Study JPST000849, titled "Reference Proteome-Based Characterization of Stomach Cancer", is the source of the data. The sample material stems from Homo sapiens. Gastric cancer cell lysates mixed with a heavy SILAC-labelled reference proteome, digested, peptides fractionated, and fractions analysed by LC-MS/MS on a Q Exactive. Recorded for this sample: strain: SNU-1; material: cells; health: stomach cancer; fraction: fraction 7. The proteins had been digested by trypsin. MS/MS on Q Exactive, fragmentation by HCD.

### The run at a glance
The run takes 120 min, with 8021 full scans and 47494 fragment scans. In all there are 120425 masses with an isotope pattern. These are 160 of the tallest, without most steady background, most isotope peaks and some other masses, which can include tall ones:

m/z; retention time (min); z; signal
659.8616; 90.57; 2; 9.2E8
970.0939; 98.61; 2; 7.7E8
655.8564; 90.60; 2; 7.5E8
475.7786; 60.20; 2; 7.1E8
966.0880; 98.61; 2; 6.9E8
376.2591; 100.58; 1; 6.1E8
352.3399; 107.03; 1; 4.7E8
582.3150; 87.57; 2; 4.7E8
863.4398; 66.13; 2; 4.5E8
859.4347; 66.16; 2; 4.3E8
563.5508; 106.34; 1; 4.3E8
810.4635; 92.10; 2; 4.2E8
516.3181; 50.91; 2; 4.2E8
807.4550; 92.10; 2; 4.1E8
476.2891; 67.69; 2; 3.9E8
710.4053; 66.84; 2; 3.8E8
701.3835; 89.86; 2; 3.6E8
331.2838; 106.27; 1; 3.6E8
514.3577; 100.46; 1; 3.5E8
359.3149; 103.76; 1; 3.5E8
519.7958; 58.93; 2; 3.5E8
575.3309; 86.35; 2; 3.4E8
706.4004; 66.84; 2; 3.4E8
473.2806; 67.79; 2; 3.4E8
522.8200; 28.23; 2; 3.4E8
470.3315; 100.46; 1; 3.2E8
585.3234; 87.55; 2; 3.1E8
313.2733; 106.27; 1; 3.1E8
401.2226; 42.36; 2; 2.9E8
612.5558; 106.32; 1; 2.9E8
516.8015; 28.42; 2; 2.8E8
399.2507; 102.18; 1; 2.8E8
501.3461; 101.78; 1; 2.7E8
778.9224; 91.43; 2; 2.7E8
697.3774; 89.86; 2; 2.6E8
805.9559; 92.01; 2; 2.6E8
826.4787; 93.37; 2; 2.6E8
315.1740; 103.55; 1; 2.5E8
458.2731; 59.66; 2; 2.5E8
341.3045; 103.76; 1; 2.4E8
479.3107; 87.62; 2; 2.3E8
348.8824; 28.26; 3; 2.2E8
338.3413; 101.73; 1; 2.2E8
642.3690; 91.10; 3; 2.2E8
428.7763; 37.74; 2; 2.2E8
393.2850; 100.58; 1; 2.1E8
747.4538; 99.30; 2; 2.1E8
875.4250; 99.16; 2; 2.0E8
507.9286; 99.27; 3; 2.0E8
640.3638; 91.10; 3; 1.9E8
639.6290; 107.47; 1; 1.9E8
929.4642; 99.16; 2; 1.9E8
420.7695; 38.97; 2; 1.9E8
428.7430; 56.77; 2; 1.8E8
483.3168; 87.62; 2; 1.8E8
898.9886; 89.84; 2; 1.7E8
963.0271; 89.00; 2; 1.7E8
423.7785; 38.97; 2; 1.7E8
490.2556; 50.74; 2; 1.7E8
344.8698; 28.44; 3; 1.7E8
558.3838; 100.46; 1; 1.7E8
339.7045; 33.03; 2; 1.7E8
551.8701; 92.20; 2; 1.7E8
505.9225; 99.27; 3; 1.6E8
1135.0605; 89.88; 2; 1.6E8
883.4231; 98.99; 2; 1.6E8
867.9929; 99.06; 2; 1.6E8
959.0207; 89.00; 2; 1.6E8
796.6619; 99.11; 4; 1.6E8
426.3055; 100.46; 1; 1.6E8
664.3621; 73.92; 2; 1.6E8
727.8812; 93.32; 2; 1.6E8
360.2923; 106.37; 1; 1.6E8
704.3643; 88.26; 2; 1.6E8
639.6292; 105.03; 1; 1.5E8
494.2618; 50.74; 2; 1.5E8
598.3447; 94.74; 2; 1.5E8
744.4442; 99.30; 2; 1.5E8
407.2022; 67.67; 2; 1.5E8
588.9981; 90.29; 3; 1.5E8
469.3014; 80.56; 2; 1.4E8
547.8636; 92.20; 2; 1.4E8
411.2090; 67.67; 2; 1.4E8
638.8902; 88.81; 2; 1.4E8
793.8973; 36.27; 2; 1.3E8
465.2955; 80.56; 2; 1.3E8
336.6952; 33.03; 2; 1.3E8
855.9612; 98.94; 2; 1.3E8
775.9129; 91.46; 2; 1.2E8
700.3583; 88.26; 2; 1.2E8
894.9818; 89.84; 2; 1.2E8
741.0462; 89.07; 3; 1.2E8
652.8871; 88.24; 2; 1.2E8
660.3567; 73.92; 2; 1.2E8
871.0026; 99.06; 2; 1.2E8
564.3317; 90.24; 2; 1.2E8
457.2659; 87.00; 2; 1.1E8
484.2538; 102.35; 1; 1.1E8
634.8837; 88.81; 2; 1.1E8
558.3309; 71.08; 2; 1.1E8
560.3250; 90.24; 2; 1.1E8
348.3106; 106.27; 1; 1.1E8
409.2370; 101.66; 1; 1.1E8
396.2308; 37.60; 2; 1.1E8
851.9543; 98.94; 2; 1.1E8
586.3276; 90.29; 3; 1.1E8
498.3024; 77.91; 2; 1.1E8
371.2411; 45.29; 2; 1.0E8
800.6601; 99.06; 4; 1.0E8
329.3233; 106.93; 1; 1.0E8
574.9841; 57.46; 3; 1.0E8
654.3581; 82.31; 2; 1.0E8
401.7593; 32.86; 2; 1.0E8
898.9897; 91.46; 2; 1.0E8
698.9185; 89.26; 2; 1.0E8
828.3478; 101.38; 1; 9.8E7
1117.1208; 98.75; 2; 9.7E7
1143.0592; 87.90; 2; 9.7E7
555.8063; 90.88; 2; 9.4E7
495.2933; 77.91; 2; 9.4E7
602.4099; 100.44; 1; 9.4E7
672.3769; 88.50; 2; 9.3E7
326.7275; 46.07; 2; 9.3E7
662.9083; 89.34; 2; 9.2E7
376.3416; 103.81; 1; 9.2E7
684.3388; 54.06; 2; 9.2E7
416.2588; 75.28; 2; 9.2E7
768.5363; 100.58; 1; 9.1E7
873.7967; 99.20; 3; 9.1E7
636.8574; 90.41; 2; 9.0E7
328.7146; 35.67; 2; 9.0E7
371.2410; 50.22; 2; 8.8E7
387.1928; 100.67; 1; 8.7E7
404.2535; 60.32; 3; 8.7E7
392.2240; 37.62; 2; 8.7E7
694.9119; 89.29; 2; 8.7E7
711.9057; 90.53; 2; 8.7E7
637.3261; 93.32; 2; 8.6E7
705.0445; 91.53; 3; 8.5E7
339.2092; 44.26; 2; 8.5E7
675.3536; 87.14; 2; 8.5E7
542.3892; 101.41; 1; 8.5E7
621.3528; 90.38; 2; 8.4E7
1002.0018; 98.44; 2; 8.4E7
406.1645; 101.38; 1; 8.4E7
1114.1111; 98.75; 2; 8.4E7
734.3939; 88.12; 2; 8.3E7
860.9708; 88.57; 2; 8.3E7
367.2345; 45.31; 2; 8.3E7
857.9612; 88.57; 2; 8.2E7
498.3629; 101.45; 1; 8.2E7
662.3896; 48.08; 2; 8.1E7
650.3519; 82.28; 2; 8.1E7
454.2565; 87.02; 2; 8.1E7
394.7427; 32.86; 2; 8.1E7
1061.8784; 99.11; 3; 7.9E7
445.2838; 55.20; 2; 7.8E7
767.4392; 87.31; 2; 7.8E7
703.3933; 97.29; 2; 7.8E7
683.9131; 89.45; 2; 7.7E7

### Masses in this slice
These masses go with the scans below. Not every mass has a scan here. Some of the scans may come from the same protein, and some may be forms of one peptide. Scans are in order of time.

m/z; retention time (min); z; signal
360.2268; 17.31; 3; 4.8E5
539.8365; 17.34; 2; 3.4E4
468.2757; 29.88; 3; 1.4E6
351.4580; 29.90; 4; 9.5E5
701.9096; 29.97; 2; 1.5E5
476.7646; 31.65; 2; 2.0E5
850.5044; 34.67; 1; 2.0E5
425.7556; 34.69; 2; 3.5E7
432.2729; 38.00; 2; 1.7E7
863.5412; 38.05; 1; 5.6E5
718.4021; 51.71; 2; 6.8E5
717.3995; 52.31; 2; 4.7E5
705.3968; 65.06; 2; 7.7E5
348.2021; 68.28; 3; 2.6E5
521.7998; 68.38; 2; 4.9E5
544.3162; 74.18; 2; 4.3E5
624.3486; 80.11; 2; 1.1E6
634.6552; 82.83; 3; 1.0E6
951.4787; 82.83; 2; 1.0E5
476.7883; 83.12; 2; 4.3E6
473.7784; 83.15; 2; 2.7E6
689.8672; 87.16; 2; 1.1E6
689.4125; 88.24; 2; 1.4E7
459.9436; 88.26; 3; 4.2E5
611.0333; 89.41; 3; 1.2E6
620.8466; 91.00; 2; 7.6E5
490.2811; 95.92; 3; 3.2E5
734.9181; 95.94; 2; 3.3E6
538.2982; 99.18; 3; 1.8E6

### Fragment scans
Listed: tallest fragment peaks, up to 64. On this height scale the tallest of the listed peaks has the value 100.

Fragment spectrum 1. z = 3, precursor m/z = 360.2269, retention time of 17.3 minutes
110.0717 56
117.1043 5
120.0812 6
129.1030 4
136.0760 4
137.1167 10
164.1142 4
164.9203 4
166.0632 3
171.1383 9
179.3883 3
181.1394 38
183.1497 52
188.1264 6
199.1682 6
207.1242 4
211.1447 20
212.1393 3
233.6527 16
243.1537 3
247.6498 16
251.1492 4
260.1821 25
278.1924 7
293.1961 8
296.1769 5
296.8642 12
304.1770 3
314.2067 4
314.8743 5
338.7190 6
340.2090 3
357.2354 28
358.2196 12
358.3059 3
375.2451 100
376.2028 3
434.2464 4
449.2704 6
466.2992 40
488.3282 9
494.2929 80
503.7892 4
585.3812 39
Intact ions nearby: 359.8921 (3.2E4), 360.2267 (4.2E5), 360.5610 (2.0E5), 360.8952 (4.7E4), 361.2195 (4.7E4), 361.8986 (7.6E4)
Proposed sequence: R(+6.02)PPHPLPPR(+6.02)
Probability correct: 0.99
Runners-up: none
Fragment ions:
* 110.0717 = imm H
* 164.1142 = y1-NH3
* 181.1394 = y1
* 183.1497 = internal PL-CO
* 188.1264 = y3²⁺
* 211.1447 = internal PL
* 243.1537 = b2-NH3
* 247.6498 = b4²⁺
* 260.1821 = b2
* 278.1924 = y2
* 293.1961 = y5²⁺
* 296.1769 = b5²⁺
* 340.2090 = b3-NH3
* 357.2354 = b3
* 358.2196 = y3-NH3
* 375.2451 = y3
* 466.2992 = a4
* 488.3282 = y4
* 494.2929 = b4
* 585.3812 = y5

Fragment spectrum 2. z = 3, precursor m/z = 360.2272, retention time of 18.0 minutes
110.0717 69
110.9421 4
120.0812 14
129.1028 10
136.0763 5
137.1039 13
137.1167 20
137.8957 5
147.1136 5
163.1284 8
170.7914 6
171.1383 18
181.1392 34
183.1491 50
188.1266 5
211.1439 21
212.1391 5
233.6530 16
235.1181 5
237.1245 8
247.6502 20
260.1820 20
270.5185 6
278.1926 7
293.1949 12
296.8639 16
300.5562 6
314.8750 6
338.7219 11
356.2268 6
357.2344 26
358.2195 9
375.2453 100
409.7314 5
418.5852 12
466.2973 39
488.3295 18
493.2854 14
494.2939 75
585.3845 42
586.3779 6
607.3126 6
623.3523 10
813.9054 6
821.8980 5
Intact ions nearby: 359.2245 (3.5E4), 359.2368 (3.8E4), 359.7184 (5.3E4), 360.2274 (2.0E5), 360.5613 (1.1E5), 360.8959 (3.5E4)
The same precursor as scan 1. The peaks in common include scan 1's b4²⁺, y1, y2, y3, y3²⁺, y4, y5 and y5²⁺.
Proposed sequence: R(+6.02)PPHPLPPR(+6.02)
Probability correct: 0.99
Runners-up: none
Fragment ions:
* 110.0717 = imm H
* 163.1284 = y1-H2O
* 181.1392 = y1
* 183.1491 = internal PL-CO
* 188.1266 = y3²⁺
* 211.1439 = internal PL
* 235.1181 = internal PH
* 247.6502 = b4²⁺
* 260.1820 = b2
* 278.1926 = y2
* 293.1949 = y5²⁺
* 357.2344 = b3
* 358.2195 = y3-NH3
* 375.2453 = y3
* 466.2973 = a4
* 488.3295 = y4
* 494.2939 = b4
* 585.3845 = y5

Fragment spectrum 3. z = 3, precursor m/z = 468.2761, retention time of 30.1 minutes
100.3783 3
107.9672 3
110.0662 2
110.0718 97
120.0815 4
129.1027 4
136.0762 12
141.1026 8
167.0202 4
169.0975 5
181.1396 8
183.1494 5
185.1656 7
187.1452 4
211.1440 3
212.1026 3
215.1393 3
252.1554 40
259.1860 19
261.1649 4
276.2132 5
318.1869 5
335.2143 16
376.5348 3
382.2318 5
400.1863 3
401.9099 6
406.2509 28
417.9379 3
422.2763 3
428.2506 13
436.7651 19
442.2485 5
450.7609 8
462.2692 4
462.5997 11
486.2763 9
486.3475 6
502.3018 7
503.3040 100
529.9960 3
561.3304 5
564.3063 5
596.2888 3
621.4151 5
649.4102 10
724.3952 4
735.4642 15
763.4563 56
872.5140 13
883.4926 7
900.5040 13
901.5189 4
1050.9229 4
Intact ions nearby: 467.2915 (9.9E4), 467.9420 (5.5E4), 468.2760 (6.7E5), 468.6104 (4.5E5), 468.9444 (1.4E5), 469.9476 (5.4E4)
Proposed sequence: LR(+6.02)PLYNHPAGPR(+6.02)
Probability correct: 0.99
Runners-up: none
Fragment ions:
* 110.0718 = imm H
* 136.0762 = imm Y
* 141.1026 = internal PA-CO
* 169.0975 = internal PA
* 181.1396 = y1
* 183.1494 = internal PL-CO
* 211.1440 = internal PL
* 252.1554 = y5²⁺
* 259.1860 = b2-NH3
* 261.1649 = y2-NH3
* 276.2132 = b2
* 318.1869 = y3-NH3
* 335.2143 = y3
* 382.2318 = b6²⁺
* 406.2509 = y4
* 442.2485 = b7-NH3²⁺
* 450.7609 = b7²⁺
* 462.2692 = parent-H2O³⁺
* 462.5997 = parent-NH3³⁺
* 486.2763 = y5-NH3
* 486.3475 = b4
* 503.3040 = y5
* 564.3063 = y10²⁺
* 621.4151 = a5
* 649.4102 = b5
* 735.4642 = a6
* 763.4563 = b6
* 883.4926 = b7-NH3

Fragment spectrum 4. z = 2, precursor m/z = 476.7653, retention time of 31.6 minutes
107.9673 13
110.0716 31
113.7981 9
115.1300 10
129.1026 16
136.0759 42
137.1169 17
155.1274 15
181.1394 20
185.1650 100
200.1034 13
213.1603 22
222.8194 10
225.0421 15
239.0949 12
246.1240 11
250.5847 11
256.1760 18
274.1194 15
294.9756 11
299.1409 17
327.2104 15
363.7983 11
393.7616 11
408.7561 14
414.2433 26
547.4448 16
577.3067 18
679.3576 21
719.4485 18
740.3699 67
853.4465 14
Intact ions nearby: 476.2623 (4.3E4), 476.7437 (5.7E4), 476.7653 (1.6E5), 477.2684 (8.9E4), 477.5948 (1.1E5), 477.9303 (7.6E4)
Proposed sequence: VLYYSATK(+8.01)
Probability correct: 0.99
Runners-up: none
Fragment ions:
* 136.0759 = imm Y
* 137.1169 = y1-H2O
* 155.1274 = y1
* 185.1650 = a2
* 213.1603 = b2
* 256.1760 = y2
* 327.2104 = y3
* 414.2433 = y4
* 577.3067 = y5
* 679.3576 = b6-H2O
* 740.3699 = y6
* 853.4465 = y7

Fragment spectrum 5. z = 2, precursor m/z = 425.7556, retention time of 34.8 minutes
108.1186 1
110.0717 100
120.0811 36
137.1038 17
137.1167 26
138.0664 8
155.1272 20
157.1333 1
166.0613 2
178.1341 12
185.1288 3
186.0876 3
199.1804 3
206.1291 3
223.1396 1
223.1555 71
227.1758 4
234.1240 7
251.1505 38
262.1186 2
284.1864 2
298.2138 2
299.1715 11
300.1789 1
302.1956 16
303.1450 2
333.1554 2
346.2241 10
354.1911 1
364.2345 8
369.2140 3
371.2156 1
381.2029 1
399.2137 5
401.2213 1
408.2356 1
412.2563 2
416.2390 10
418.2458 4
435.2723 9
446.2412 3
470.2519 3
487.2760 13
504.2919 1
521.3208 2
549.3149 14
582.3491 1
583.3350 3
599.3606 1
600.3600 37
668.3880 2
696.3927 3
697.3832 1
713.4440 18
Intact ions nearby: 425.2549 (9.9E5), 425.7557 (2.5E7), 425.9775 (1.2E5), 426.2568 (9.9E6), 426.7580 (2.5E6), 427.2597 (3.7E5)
Proposed sequence: HILANFK(+8.01)
Probability correct: 0.99
Runners-up: none
Fragment ions:
* 110.0717 = imm H
* 120.0811 = imm F
* 137.1167 = y1-H2O
* 155.1272 = y1
* 157.1333 = internal LA-CO
* 185.1288 = internal LA
* 186.0876 = internal AN
* 199.1804 = internal IL-CO
* 223.1555 = a2
* 227.1758 = internal IL
* 234.1240 = internal NF-CO
* 251.1505 = b2
* 262.1186 = internal NF
* 284.1864 = y2-H2O
* 298.2138 = internal ILA
* 299.1715 = internal LAN
* 302.1956 = y2
* 333.1554 = internal ANF
* 346.2241 = b3-H2O
* 364.2345 = b3
* 399.2137 = y3-NH3
* 412.2563 = internal ILAN
* 416.2390 = y3
* 435.2723 = b4
* 446.2412 = internal LANF
* 470.2519 = y4-NH3
* 487.2760 = y4
* 521.3208 = a5
* 549.3149 = b5
* 583.3350 = y5-NH3
* 600.3600 = y5
* 713.4440 = y6

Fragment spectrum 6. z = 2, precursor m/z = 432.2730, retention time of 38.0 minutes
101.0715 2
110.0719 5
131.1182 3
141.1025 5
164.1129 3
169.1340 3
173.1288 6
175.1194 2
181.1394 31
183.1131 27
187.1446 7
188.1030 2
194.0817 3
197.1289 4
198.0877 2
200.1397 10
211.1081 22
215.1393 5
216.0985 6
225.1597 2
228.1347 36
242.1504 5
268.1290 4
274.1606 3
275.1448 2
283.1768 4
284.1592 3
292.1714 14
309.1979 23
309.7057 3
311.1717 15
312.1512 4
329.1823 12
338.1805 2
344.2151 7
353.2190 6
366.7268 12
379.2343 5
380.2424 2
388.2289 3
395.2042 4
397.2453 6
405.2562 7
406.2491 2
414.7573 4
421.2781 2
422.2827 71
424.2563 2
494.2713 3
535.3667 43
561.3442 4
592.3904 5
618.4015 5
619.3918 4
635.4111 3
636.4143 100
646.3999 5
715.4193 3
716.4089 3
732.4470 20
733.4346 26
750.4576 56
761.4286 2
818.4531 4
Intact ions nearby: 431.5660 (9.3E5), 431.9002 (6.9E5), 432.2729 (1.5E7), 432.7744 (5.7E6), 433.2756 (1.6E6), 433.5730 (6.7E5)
Proposed sequence: LNTIFKK
Probability correct: 0.90
Runners-up: none
Fragment ions:
* 187.1446 = internal TI-CO
* 188.1030 = internal NT-CO
* 197.1289 = internal TI-H2O
* 198.0877 = internal NT-H2O
* 200.1397 = a2
* 211.1081 = b2-NH3
* 215.1393 = internal TI
* 216.0985 = internal NT
* 228.1347 = b2
* 309.7057 = y5-H2O²⁺
* 311.1717 = b3-H2O
* 312.1512 = b3-NH3
* 329.1823 = b3
* 366.7268 = y6-H2O²⁺
* 405.2562 = y3-NH3
* 422.2827 = y3
* 424.2563 = b4-H2O
* 535.3667 = y4
* 618.4015 = y5-H2O
* 619.3918 = y5-NH3
* 636.4143 = y5
* 732.4470 = y6-H2O
* 733.4346 = y6-NH3
* 750.4576 = y6

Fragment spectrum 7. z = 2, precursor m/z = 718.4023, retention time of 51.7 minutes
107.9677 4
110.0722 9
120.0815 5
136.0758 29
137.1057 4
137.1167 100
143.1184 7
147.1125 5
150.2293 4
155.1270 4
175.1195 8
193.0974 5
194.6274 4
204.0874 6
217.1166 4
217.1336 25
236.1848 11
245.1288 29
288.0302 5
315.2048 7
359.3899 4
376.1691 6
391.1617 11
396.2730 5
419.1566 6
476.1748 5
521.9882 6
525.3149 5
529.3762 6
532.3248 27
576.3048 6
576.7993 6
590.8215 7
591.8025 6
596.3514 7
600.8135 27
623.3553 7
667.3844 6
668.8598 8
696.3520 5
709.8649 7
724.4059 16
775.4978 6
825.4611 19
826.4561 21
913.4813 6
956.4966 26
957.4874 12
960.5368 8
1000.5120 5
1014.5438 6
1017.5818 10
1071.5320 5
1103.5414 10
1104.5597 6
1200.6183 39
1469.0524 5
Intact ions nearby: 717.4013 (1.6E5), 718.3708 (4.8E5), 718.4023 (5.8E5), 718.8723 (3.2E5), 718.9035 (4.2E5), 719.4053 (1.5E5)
Proposed sequence: VK(+8.01)PFMTGAAEQIK(+8.01)
Probability correct: 0.99
Runners-up: none
Fragment ions:
* 120.0815 = imm F
* 137.1167 = y1-H2O
* 155.1270 = y1
* 236.1848 = b2
* 376.1691 = internal PFM
* 396.2730 = y3
* 525.3149 = y4
* 591.8025 = y11-H2O²⁺
* 596.3514 = y5
* 600.8135 = y11²⁺
* 667.3844 = y6
* 668.8598 = y12²⁺
* 724.4059 = y7
* 825.4611 = y8
* 956.4966 = y9
* 1200.6183 = y11

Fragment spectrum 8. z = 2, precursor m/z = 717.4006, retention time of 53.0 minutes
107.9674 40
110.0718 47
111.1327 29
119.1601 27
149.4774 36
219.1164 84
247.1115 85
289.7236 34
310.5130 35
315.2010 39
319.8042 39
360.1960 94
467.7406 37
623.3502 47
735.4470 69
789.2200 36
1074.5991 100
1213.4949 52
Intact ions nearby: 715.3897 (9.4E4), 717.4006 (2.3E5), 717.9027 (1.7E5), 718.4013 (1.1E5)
Proposed sequence: M(+15.99)VIPNQPPLTATK(+8.01)
Probability correct: 0.65
Runners-up: other (prob. 0.35)
Fragment ions:
* 219.1164 = a2
* 247.1115 = b2
* 360.1960 = b3
* 735.4470 = y7
* 1074.5991 = y10

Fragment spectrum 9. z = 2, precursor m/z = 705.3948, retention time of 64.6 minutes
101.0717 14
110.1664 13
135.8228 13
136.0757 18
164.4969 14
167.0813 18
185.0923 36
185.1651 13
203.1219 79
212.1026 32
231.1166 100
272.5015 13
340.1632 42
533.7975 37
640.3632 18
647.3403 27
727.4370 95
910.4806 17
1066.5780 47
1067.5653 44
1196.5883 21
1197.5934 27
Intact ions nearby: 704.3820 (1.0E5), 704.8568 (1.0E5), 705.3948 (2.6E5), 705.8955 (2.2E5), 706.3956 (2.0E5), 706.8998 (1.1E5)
Proposed sequence: MVIPNQPPLTATK
Probability correct: 0.90
Runners-up: none
Fragment ions:
* 101.0717 = imm Q
* 203.1219 = a2
* 212.1026 = internal PN
* 231.1166 = b2
* 340.1632 = internal PNQ
* 533.7975 = y10²⁺
* 727.4370 = y7
* 1066.5780 = y10

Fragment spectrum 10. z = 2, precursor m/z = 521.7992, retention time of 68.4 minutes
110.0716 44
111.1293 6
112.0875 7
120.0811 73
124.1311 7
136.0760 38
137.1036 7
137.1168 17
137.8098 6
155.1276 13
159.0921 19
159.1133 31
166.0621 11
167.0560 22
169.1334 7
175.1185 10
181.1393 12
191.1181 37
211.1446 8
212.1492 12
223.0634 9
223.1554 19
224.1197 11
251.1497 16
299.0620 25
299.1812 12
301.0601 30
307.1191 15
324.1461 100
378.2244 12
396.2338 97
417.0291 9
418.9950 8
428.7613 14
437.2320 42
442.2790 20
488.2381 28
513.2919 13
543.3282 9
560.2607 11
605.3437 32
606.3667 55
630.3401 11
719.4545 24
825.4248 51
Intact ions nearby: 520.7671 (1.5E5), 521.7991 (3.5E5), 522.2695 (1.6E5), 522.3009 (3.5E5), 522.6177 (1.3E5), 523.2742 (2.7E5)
Proposed sequence: WHIPIPSGK(+8.01)
Probability correct: 0.99
Runners-up: none
Fragment ions:
* 110.0716 = imm H
* 137.1168 = y1-H2O
* 155.1276 = y1
* 159.0921 = imm W
* 211.1446 = internal IP
* 212.1492 = y2
* 223.1554 = internal HI-CO
* 251.1497 = internal HI
* 299.1812 = y3
* 324.1461 = b2
* 378.2244 = y4-H2O
* 396.2338 = y4
* 428.7613 = y8²⁺
* 437.2320 = b3
* 513.2919 = parent-NH3²⁺
* 606.3667 = y6
* 719.4545 = y7

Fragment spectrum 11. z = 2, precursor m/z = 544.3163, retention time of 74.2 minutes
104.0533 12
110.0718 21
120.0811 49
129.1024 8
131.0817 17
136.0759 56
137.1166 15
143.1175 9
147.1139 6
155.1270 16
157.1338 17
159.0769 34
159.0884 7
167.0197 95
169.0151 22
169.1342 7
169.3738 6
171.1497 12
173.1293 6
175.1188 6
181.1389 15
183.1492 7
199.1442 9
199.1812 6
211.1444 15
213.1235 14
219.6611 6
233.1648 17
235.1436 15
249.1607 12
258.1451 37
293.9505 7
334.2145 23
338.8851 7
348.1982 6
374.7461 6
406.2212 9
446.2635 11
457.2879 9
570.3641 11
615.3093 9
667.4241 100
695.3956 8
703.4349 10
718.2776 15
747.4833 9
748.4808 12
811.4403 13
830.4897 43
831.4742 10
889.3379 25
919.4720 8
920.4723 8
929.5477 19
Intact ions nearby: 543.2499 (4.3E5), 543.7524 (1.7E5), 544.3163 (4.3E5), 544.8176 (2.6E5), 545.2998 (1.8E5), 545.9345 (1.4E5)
Proposed sequence: SAVYPLLYR(+6.02)
Probability correct: 0.99
Runners-up: none
Fragment ions:
* 131.0817 = a2
* 136.0759 = imm Y
* 159.0769 = b2
* 181.1389 = y1
* 258.1451 = b3
* 334.2145 = y5²⁺
* 457.2879 = y3
* 570.3641 = y4
* 667.4241 = y5
* 830.4897 = y6
* 929.5477 = y7

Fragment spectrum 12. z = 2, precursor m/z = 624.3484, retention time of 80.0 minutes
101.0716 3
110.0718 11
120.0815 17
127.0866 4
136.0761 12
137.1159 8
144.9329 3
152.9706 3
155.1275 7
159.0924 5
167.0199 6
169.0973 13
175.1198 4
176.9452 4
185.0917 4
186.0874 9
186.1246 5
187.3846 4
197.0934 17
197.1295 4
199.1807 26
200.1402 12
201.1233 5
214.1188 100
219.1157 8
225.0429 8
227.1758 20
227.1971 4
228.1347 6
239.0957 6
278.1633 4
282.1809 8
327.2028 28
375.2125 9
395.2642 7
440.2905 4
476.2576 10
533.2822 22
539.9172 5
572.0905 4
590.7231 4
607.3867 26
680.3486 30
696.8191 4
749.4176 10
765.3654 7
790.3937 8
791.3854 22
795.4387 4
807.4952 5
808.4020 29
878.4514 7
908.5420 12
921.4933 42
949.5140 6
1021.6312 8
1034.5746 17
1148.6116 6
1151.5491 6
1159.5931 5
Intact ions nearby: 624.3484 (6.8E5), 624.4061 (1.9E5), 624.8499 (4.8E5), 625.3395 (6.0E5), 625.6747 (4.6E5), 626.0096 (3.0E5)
Proposed sequence: VNIIQFGTGYK(+8.01)
Probability correct: 0.99
Runners-up: none
Fragment ions:
* 101.0716 = imm Q
* 120.0815 = imm F
* 136.0761 = imm Y
* 137.1159 = y1-H2O
* 155.1275 = y1
* 186.1246 = a2
* 197.0934 = b2-NH3
* 199.1807 = internal II-CO
* 200.1402 = internal NI-CO
* 214.1188 = b2
* 227.1758 = internal II
* 228.1347 = internal NI
* 327.2028 = b3
* 375.2125 = y3
* 440.2905 = b4
* 476.2576 = y4
* 533.2822 = y5
* 680.3486 = y6
* 790.3937 = y7-H2O
* 791.3854 = y7-NH3
* 808.4020 = y7
* 921.4933 = y8
* 1034.5746 = y9
* 1148.6116 = y10

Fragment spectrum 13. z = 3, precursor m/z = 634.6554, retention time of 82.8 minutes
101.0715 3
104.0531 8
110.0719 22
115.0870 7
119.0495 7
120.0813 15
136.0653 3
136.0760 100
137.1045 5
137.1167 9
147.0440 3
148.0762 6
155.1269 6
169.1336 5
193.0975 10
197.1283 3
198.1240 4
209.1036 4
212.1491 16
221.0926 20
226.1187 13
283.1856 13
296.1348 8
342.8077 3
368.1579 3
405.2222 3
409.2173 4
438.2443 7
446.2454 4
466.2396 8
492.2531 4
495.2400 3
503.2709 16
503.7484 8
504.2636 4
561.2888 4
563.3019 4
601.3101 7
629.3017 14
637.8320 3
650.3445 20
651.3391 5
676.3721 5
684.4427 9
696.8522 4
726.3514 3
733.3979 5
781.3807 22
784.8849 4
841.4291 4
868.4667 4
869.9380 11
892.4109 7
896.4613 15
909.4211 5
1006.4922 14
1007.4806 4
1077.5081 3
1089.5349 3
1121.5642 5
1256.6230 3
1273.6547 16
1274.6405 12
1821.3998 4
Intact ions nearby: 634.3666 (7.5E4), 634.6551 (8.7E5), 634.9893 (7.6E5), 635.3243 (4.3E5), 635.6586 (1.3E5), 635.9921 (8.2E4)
Proposed sequence: YGLSAHPVAPQMFGYAGK(+8.01)
Probability correct: 0.99
Runners-up: none
Fragment ions:
* 101.0715 = imm Q
* 104.0531 = imm M
* 110.0719 = imm H
* 120.0813 = imm F
* 136.0760 = imm Y
* 137.1167 = y1-H2O
* 155.1269 = y1
* 169.1336 = internal PV-CO
* 193.0975 = a2
* 197.1283 = internal PV
* 198.1240 = internal PQ-CO
* 209.1036 = internal AH
* 212.1491 = y2
* 221.0926 = b2
* 226.1187 = internal PQ
* 283.1856 = y3
* 296.1348 = internal SAH
* 368.1579 = internal FGY
* 405.2222 = internal AHPV
* 409.2173 = internal LSAH
* 446.2454 = y4
* 492.2531 = b5
* 495.2400 = y9-NH3²⁺
* 503.2709 = y5
* 503.7484 = y9²⁺
* 561.2888 = b11²⁺
* 601.3101 = a6
* 629.3017 = b6
* 650.3445 = y6
* 726.3514 = b7
* 781.3807 = y7
* 784.8849 = y15²⁺
* 841.4291 = y16²⁺
* 868.4667 = a9
* 869.9380 = y17²⁺
* 892.4109 = y8-NH3
* 896.4613 = b9
* 909.4211 = y8
* 1006.4922 = y9
* 1077.5081 = y10
* 1121.5642 = b11
* 1256.6230 = y12-NH3
* 1273.6547 = y12

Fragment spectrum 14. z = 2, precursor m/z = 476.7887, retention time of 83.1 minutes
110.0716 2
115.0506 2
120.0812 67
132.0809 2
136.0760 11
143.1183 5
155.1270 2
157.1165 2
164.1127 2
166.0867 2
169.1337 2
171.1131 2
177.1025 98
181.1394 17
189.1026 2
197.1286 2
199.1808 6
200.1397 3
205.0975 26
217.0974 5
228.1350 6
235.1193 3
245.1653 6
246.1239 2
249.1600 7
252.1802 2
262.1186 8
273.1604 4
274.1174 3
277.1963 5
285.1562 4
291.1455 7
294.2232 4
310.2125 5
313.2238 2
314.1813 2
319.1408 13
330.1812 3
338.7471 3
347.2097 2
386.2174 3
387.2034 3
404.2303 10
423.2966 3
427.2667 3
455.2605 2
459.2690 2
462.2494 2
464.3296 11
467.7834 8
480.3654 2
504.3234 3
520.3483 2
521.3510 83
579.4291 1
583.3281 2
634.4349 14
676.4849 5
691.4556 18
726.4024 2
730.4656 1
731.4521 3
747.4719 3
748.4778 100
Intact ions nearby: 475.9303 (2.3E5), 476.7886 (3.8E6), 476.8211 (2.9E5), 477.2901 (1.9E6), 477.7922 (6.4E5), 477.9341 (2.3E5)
Proposed sequence: GFGGIGGILR(+6.02)
Probability correct: 0.99
Runners-up: none
Fragment ions:
* 115.0506 = internal GG
* 120.0812 = imm F
* 143.1183 = internal GI-CO
* 164.1127 = y1-NH3
* 171.1131 = internal GI
* 177.1025 = a2
* 181.1394 = y1
* 205.0975 = b2
* 228.1350 = internal GGI
* 262.1186 = b3
* 277.1963 = y2-NH3
* 285.1562 = internal GGIG
* 291.1455 = a4
* 294.2232 = y2
* 319.1408 = b4
* 464.3296 = y4
* 467.7834 = parent-H2O²⁺
* 504.3234 = y5-NH3
* 521.3510 = y5
* 634.4349 = y6
* 691.4556 = y7
* 731.4521 = y8-NH3
* 748.4778 = y8

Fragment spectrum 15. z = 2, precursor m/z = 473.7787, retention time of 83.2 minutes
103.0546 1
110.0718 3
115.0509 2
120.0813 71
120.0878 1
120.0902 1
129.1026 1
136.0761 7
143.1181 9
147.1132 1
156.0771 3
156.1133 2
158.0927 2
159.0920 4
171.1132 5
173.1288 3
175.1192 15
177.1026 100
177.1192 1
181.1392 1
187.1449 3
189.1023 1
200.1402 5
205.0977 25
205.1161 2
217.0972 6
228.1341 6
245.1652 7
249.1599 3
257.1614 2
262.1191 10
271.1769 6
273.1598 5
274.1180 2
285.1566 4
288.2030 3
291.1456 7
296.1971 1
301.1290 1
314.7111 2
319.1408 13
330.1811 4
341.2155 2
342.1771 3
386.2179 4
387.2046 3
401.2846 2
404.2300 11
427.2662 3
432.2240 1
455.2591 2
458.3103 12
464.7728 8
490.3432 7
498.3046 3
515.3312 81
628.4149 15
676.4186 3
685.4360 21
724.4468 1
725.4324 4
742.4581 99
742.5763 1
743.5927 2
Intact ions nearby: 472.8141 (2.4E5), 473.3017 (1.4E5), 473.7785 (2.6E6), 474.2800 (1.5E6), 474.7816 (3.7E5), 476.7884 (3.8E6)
Against scan 14, this peptide measures about 6.02 Da lighter. Shared peaks include that scan's b2, b3 and b4. Shifted by that mass: scan 14's y1 to 175.1192, y2 to 288.2030, y4 to 458.3103, y5 to 515.3312, y6 to 628.4149.
Proposed sequence: GFGGIGGILR
Probability correct: 0.99
Runners-up: none
Fragment ions:
* 115.0509 = internal GG
* 120.0813 = imm F
* 143.1181 = internal GI-CO
* 158.0927 = y1-NH3
* 171.1132 = internal GI
* 175.1192 = y1
* 177.1026 = a2
* 205.0977 = b2
* 228.1341 = internal GGI
* 262.1191 = b3
* 271.1769 = y2-NH3
* 285.1566 = internal GGIG
* 288.2030 = y2
* 291.1456 = a4
* 301.1290 = b4-H2O
* 314.7111 = y6²⁺
* 319.1408 = b4
* 401.2846 = y3
* 404.2300 = a5
* 432.2240 = b5
* 458.3103 = y4
* 464.7728 = parent-H2O²⁺
* 498.3046 = y5-NH3
* 515.3312 = y5
* 628.4149 = y6
* 685.4360 = y7
* 725.4324 = y8-NH3
* 742.4581 = y8

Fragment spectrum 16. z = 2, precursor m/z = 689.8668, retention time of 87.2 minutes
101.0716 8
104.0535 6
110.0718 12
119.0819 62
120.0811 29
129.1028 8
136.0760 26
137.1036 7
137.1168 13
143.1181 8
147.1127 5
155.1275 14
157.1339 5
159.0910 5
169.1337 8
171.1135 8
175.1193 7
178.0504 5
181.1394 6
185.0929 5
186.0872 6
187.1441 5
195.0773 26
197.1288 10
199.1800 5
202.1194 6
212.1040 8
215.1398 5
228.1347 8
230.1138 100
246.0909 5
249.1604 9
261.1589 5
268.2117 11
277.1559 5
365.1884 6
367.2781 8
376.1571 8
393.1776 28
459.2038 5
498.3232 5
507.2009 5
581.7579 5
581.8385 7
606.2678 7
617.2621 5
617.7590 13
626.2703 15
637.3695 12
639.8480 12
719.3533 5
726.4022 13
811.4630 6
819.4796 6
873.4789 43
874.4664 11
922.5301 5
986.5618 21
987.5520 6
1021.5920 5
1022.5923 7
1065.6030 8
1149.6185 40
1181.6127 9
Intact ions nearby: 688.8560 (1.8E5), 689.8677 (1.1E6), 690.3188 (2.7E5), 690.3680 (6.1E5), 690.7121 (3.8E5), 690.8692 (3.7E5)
Proposed sequence: TQYIFNNMVLK(+8.01)
Probability correct: 0.99
Runners-up: none
Fragment ions:
* 101.0716 = imm Q
* 104.0535 = imm M
* 120.0811 = imm F
* 136.0760 = imm Y
* 137.1168 = y1-H2O
* 155.1275 = y1
* 202.1194 = a2
* 212.1040 = b2-H2O
* 230.1138 = b2
* 246.0909 = internal NM
* 249.1604 = internal YI-CO
* 261.1589 = internal IF
* 268.2117 = y2
* 277.1559 = internal YI
* 365.1884 = a3
* 367.2781 = y3
* 376.1571 = b3-NH3
* 393.1776 = b3
* 459.2038 = internal NNMV
* 498.3232 = y4
* 507.2009 = internal FNNM
* 726.4022 = y6
* 873.4789 = y7
* 986.5618 = y8
* 1149.6185 = y9

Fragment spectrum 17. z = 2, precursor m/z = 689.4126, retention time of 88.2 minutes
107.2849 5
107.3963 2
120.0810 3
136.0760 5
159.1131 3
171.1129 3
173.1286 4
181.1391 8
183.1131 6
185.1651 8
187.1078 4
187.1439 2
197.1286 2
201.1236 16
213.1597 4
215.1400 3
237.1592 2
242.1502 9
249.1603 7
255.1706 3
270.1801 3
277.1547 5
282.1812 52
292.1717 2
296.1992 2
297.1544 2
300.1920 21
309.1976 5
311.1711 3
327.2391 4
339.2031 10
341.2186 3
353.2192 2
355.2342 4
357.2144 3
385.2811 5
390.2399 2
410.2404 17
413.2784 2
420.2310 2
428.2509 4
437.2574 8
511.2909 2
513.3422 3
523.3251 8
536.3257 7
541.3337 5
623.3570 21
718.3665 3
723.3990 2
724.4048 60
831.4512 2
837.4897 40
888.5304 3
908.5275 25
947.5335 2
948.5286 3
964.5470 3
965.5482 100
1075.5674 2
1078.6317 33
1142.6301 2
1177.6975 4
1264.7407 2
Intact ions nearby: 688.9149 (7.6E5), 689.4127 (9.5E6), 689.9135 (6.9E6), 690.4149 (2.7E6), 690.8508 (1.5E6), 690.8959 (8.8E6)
Proposed sequence: LSVLGAITSVQQR(+6.02)
Probability correct: 0.99
Runners-up: none
Fragment ions:
* 159.1131 = internal SV-CO
* 171.1129 = internal LG
* 173.1286 = a2
* 181.1391 = y1
* 183.1131 = b2-H2O
* 185.1651 = internal VL-CO
* 187.1078 = internal SV
* 187.1439 = internal IT-CO
* 197.1286 = internal IT-H2O
* 201.1236 = b2
* 213.1597 = internal VL
* 215.1400 = internal IT
* 242.1502 = internal LGA
* 270.1801 = internal VLG
* 282.1812 = b3-H2O
* 292.1717 = y2-NH3
* 300.1920 = b3
* 309.1976 = y2
* 341.2186 = internal VLGA
* 355.2342 = internal LGAI
* 357.2144 = internal SVLG
* 385.2811 = a4
* 410.2404 = y7-H2O²⁺
* 413.2784 = b4
* 420.2310 = y3-NH3
* 437.2574 = y3
* 513.3422 = a6
* 523.3251 = b6-H2O
* 536.3257 = y4
* 541.3337 = b6
* 623.3570 = y5
* 724.4048 = y6
* 837.4897 = y7
* 908.5275 = y8
* 947.5335 = y9-H2O
* 948.5286 = y9-NH3
* 965.5482 = y9
* 1078.6317 = y10
* 1177.6975 = y11
* 1264.7407 = y12

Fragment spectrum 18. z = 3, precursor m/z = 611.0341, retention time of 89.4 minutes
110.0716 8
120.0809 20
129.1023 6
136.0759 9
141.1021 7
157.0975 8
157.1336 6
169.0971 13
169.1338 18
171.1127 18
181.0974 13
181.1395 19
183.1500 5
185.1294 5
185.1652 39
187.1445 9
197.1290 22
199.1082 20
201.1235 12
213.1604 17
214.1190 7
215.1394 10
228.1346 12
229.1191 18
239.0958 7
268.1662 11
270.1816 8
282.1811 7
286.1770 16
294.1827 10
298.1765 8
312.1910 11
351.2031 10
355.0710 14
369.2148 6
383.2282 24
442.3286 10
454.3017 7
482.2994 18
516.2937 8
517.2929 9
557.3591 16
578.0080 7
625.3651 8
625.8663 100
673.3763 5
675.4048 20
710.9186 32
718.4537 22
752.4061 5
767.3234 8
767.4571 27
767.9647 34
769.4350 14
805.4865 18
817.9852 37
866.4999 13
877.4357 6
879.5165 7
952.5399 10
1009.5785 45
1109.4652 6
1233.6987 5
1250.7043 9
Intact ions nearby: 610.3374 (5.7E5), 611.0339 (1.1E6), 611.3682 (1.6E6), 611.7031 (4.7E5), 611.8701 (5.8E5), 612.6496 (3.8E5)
Proposed sequence: VPTLAVPAISLPDDVR(+6.02)R(+6.02)
Probability correct: 0.99
Runners-up: none
Fragment ions:
* 141.1021 = internal PA-CO
* 157.1336 = internal LA-CO
* 169.0971 = internal PA
* 169.1338 = a2
* 171.1127 = internal AV
* 181.0974 = internal PT-H2O
* 181.1395 = y1
* 185.1294 = internal LA
* 187.1445 = internal TL-CO
* 197.1290 = b2
* 199.1082 = internal PT
* 201.1235 = internal IS
* 215.1394 = internal TL
* 268.1662 = internal AVP
* 270.1816 = a3
* 282.1811 = internal PAI
* 286.1770 = internal TLA
* 294.1827 = internal PTL-H2O
* 298.1765 = b3
* 312.1910 = internal PTL
* 369.2148 = internal PAIS
* 383.2282 = internal PTLA
* 442.3286 = y3
* 454.3017 = a5
* 482.2994 = b5
* 557.3591 = y4
* 578.0080 = y16³⁺
* 625.8663 = y11²⁺
* 675.4048 = y12²⁺
* 710.9186 = y13²⁺
* 752.4061 = y6-NH3
* 767.4571 = y14²⁺
* 767.9647 = y14²⁺ isotope
* 769.4350 = y6
* 817.9852 = y15²⁺
* 866.4999 = y16²⁺
* 952.5399 = y8-NH3
* 1233.6987 = y11-NH3

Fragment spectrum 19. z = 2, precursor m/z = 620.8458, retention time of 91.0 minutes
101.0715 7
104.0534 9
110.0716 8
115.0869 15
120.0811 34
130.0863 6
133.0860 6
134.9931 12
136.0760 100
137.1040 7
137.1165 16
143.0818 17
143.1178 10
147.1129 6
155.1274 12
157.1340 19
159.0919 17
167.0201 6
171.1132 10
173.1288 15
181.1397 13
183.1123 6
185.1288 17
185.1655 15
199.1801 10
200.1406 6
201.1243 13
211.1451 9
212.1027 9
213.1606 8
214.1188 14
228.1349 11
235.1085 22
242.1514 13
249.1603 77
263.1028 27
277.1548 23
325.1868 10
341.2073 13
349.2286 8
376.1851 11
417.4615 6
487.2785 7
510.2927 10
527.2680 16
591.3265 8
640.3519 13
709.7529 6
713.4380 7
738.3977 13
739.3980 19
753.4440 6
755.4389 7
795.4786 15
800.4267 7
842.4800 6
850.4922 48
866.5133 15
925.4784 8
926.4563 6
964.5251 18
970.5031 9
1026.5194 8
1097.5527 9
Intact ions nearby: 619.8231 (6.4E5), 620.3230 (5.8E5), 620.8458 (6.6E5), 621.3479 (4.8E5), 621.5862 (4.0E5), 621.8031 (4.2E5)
Proposed sequence: YLNPLLGEWK(+8.01)
Probability correct: 0.99
Runners-up: none
Fragment ions:
* 136.0760 = imm Y
* 137.1165 = y1-H2O
* 155.1274 = y1
* 159.0919 = imm W
* 249.1603 = a2
* 277.1548 = b2
* 325.1868 = internal LNP
* 341.2073 = y2
* 510.2927 = internal PLLGE
* 527.2680 = y4
* 640.3519 = y5
* 753.4440 = y6
* 850.4922 = y7
* 964.5251 = y8

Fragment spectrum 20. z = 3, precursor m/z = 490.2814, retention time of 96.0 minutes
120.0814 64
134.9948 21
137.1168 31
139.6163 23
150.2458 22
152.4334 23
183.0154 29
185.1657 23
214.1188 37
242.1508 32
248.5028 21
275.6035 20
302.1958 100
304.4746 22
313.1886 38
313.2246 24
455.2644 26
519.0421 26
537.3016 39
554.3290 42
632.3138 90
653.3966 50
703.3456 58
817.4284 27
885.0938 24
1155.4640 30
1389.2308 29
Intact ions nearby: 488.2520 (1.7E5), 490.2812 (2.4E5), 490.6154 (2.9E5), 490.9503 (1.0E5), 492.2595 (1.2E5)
Proposed sequence: VNVAGLVLAGSADFK(+8.01)
Probability correct: 0.99
Runners-up: none
Fragment ions:
* 120.0814 = imm F
* 137.1168 = y1-H2O
* 214.1188 = b2
* 242.1508 = internal AGL
* 302.1958 = y2
* 313.1886 = b3
* 537.3016 = b6-NH3
* 554.3290 = b6
* 632.3138 = y6
* 653.3966 = b7
* 703.3456 = y7

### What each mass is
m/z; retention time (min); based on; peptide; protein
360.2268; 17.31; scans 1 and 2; R(+6.02)PPHPLPPR(+6.02); TPR
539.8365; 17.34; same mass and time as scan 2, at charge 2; R(+6.02)PPHPLPPR(+6.02); TPR
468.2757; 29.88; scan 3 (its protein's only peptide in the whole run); LR(+6.02)PLYNHPAGPR(+6.02); MPC2 (rests on one peptide)
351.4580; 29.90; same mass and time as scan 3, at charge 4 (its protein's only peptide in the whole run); LR(+6.02)PLYNHPAGPR(+6.02); MPC2 (rests on one peptide)
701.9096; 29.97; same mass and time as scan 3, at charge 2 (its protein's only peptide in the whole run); LR(+6.02)PLYNHPAGPR(+6.02); MPC2 (rests on one peptide)
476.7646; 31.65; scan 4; VLYYSATK(+8.01); DNMT1
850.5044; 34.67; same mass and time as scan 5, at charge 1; HILANFK(+8.01); TPT1 (or a close relative)
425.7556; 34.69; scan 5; HILANFK(+8.01); TPT1 (or a close relative)
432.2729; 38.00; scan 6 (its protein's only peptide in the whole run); LNTIFKK; GAREM1 (rests on one peptide)
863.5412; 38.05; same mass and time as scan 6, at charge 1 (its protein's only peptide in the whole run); LNTIFKK; GAREM1 (rests on one peptide)
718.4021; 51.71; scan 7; VK(+8.01)PFMTGAAEQIK(+8.01); TPT1 (or a close relative)
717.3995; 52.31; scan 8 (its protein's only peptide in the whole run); M(+15.99)VIPNQPPLTATK(+8.01) (uncertain); LPP, if the peptide is right (rests on one peptide)
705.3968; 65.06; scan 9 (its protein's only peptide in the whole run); MVIPNQPPLTATK; LPP (rests on one peptide)
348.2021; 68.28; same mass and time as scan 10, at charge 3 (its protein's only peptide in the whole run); WHIPIPSGK(+8.01); TMEM87A (rests on one peptide)
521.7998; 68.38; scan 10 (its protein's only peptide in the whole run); WHIPIPSGK(+8.01); TMEM87A (rests on one peptide)
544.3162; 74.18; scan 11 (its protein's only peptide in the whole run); SAVYPLLYR(+6.02); NCOR2 (rests on one peptide)
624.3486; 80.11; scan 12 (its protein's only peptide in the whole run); VNIIQFGTGYK(+8.01); PARP4 (rests on one peptide)
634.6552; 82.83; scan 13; YGLSAHPVAPQMFGYAGK(+8.01); SCP2
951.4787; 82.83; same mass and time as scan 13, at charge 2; YGLSAHPVAPQMFGYAGK(+8.01); SCP2
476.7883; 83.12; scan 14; GFGGIGGILR(+6.02); ETF1
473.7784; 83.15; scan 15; GFGGIGGILR; ETF1
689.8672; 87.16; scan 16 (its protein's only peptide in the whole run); TQYIFNNMVLK(+8.01); MAN2A1 (rests on one peptide)
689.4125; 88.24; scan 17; LSVLGAITSVQQR(+6.02); ETF1
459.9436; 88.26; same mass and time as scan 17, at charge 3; LSVLGAITSVQQR(+6.02); ETF1
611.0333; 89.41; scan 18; VPTLAVPAISLPDDVR(+6.02)R(+6.02); DNMT1
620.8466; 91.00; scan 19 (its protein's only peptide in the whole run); YLNPLLGEWK(+8.01); KLHL22 (rests on one peptide)
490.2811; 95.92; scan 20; VNVAGLVLAGSADFK(+8.01); ETF1
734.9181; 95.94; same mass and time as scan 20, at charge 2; VNVAGLVLAGSADFK(+8.01); ETF1
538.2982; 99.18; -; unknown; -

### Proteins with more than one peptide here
- Scans 4 and 18: 2 peptides of DNA (cytosine-5)-methyltransferase 1 (DNMT1, P26358). These scans cover residues 10-26 and 921-928 of its 1616 residues.
- Scans 5 and 7: 2 peptides of Translationally-controlled tumor protein (TPT1, P13693). These scans cover residues 111-130 of its 172 residues. Each could also come from a close relative.
- Scans 14, 15, 17 and 20: 3 peptides of Eukaryotic peptide chain release factor subunit 1 (ETF1, P62495). These scans cover residues 69-81, 219-233 and 405-414 of its 437 residues.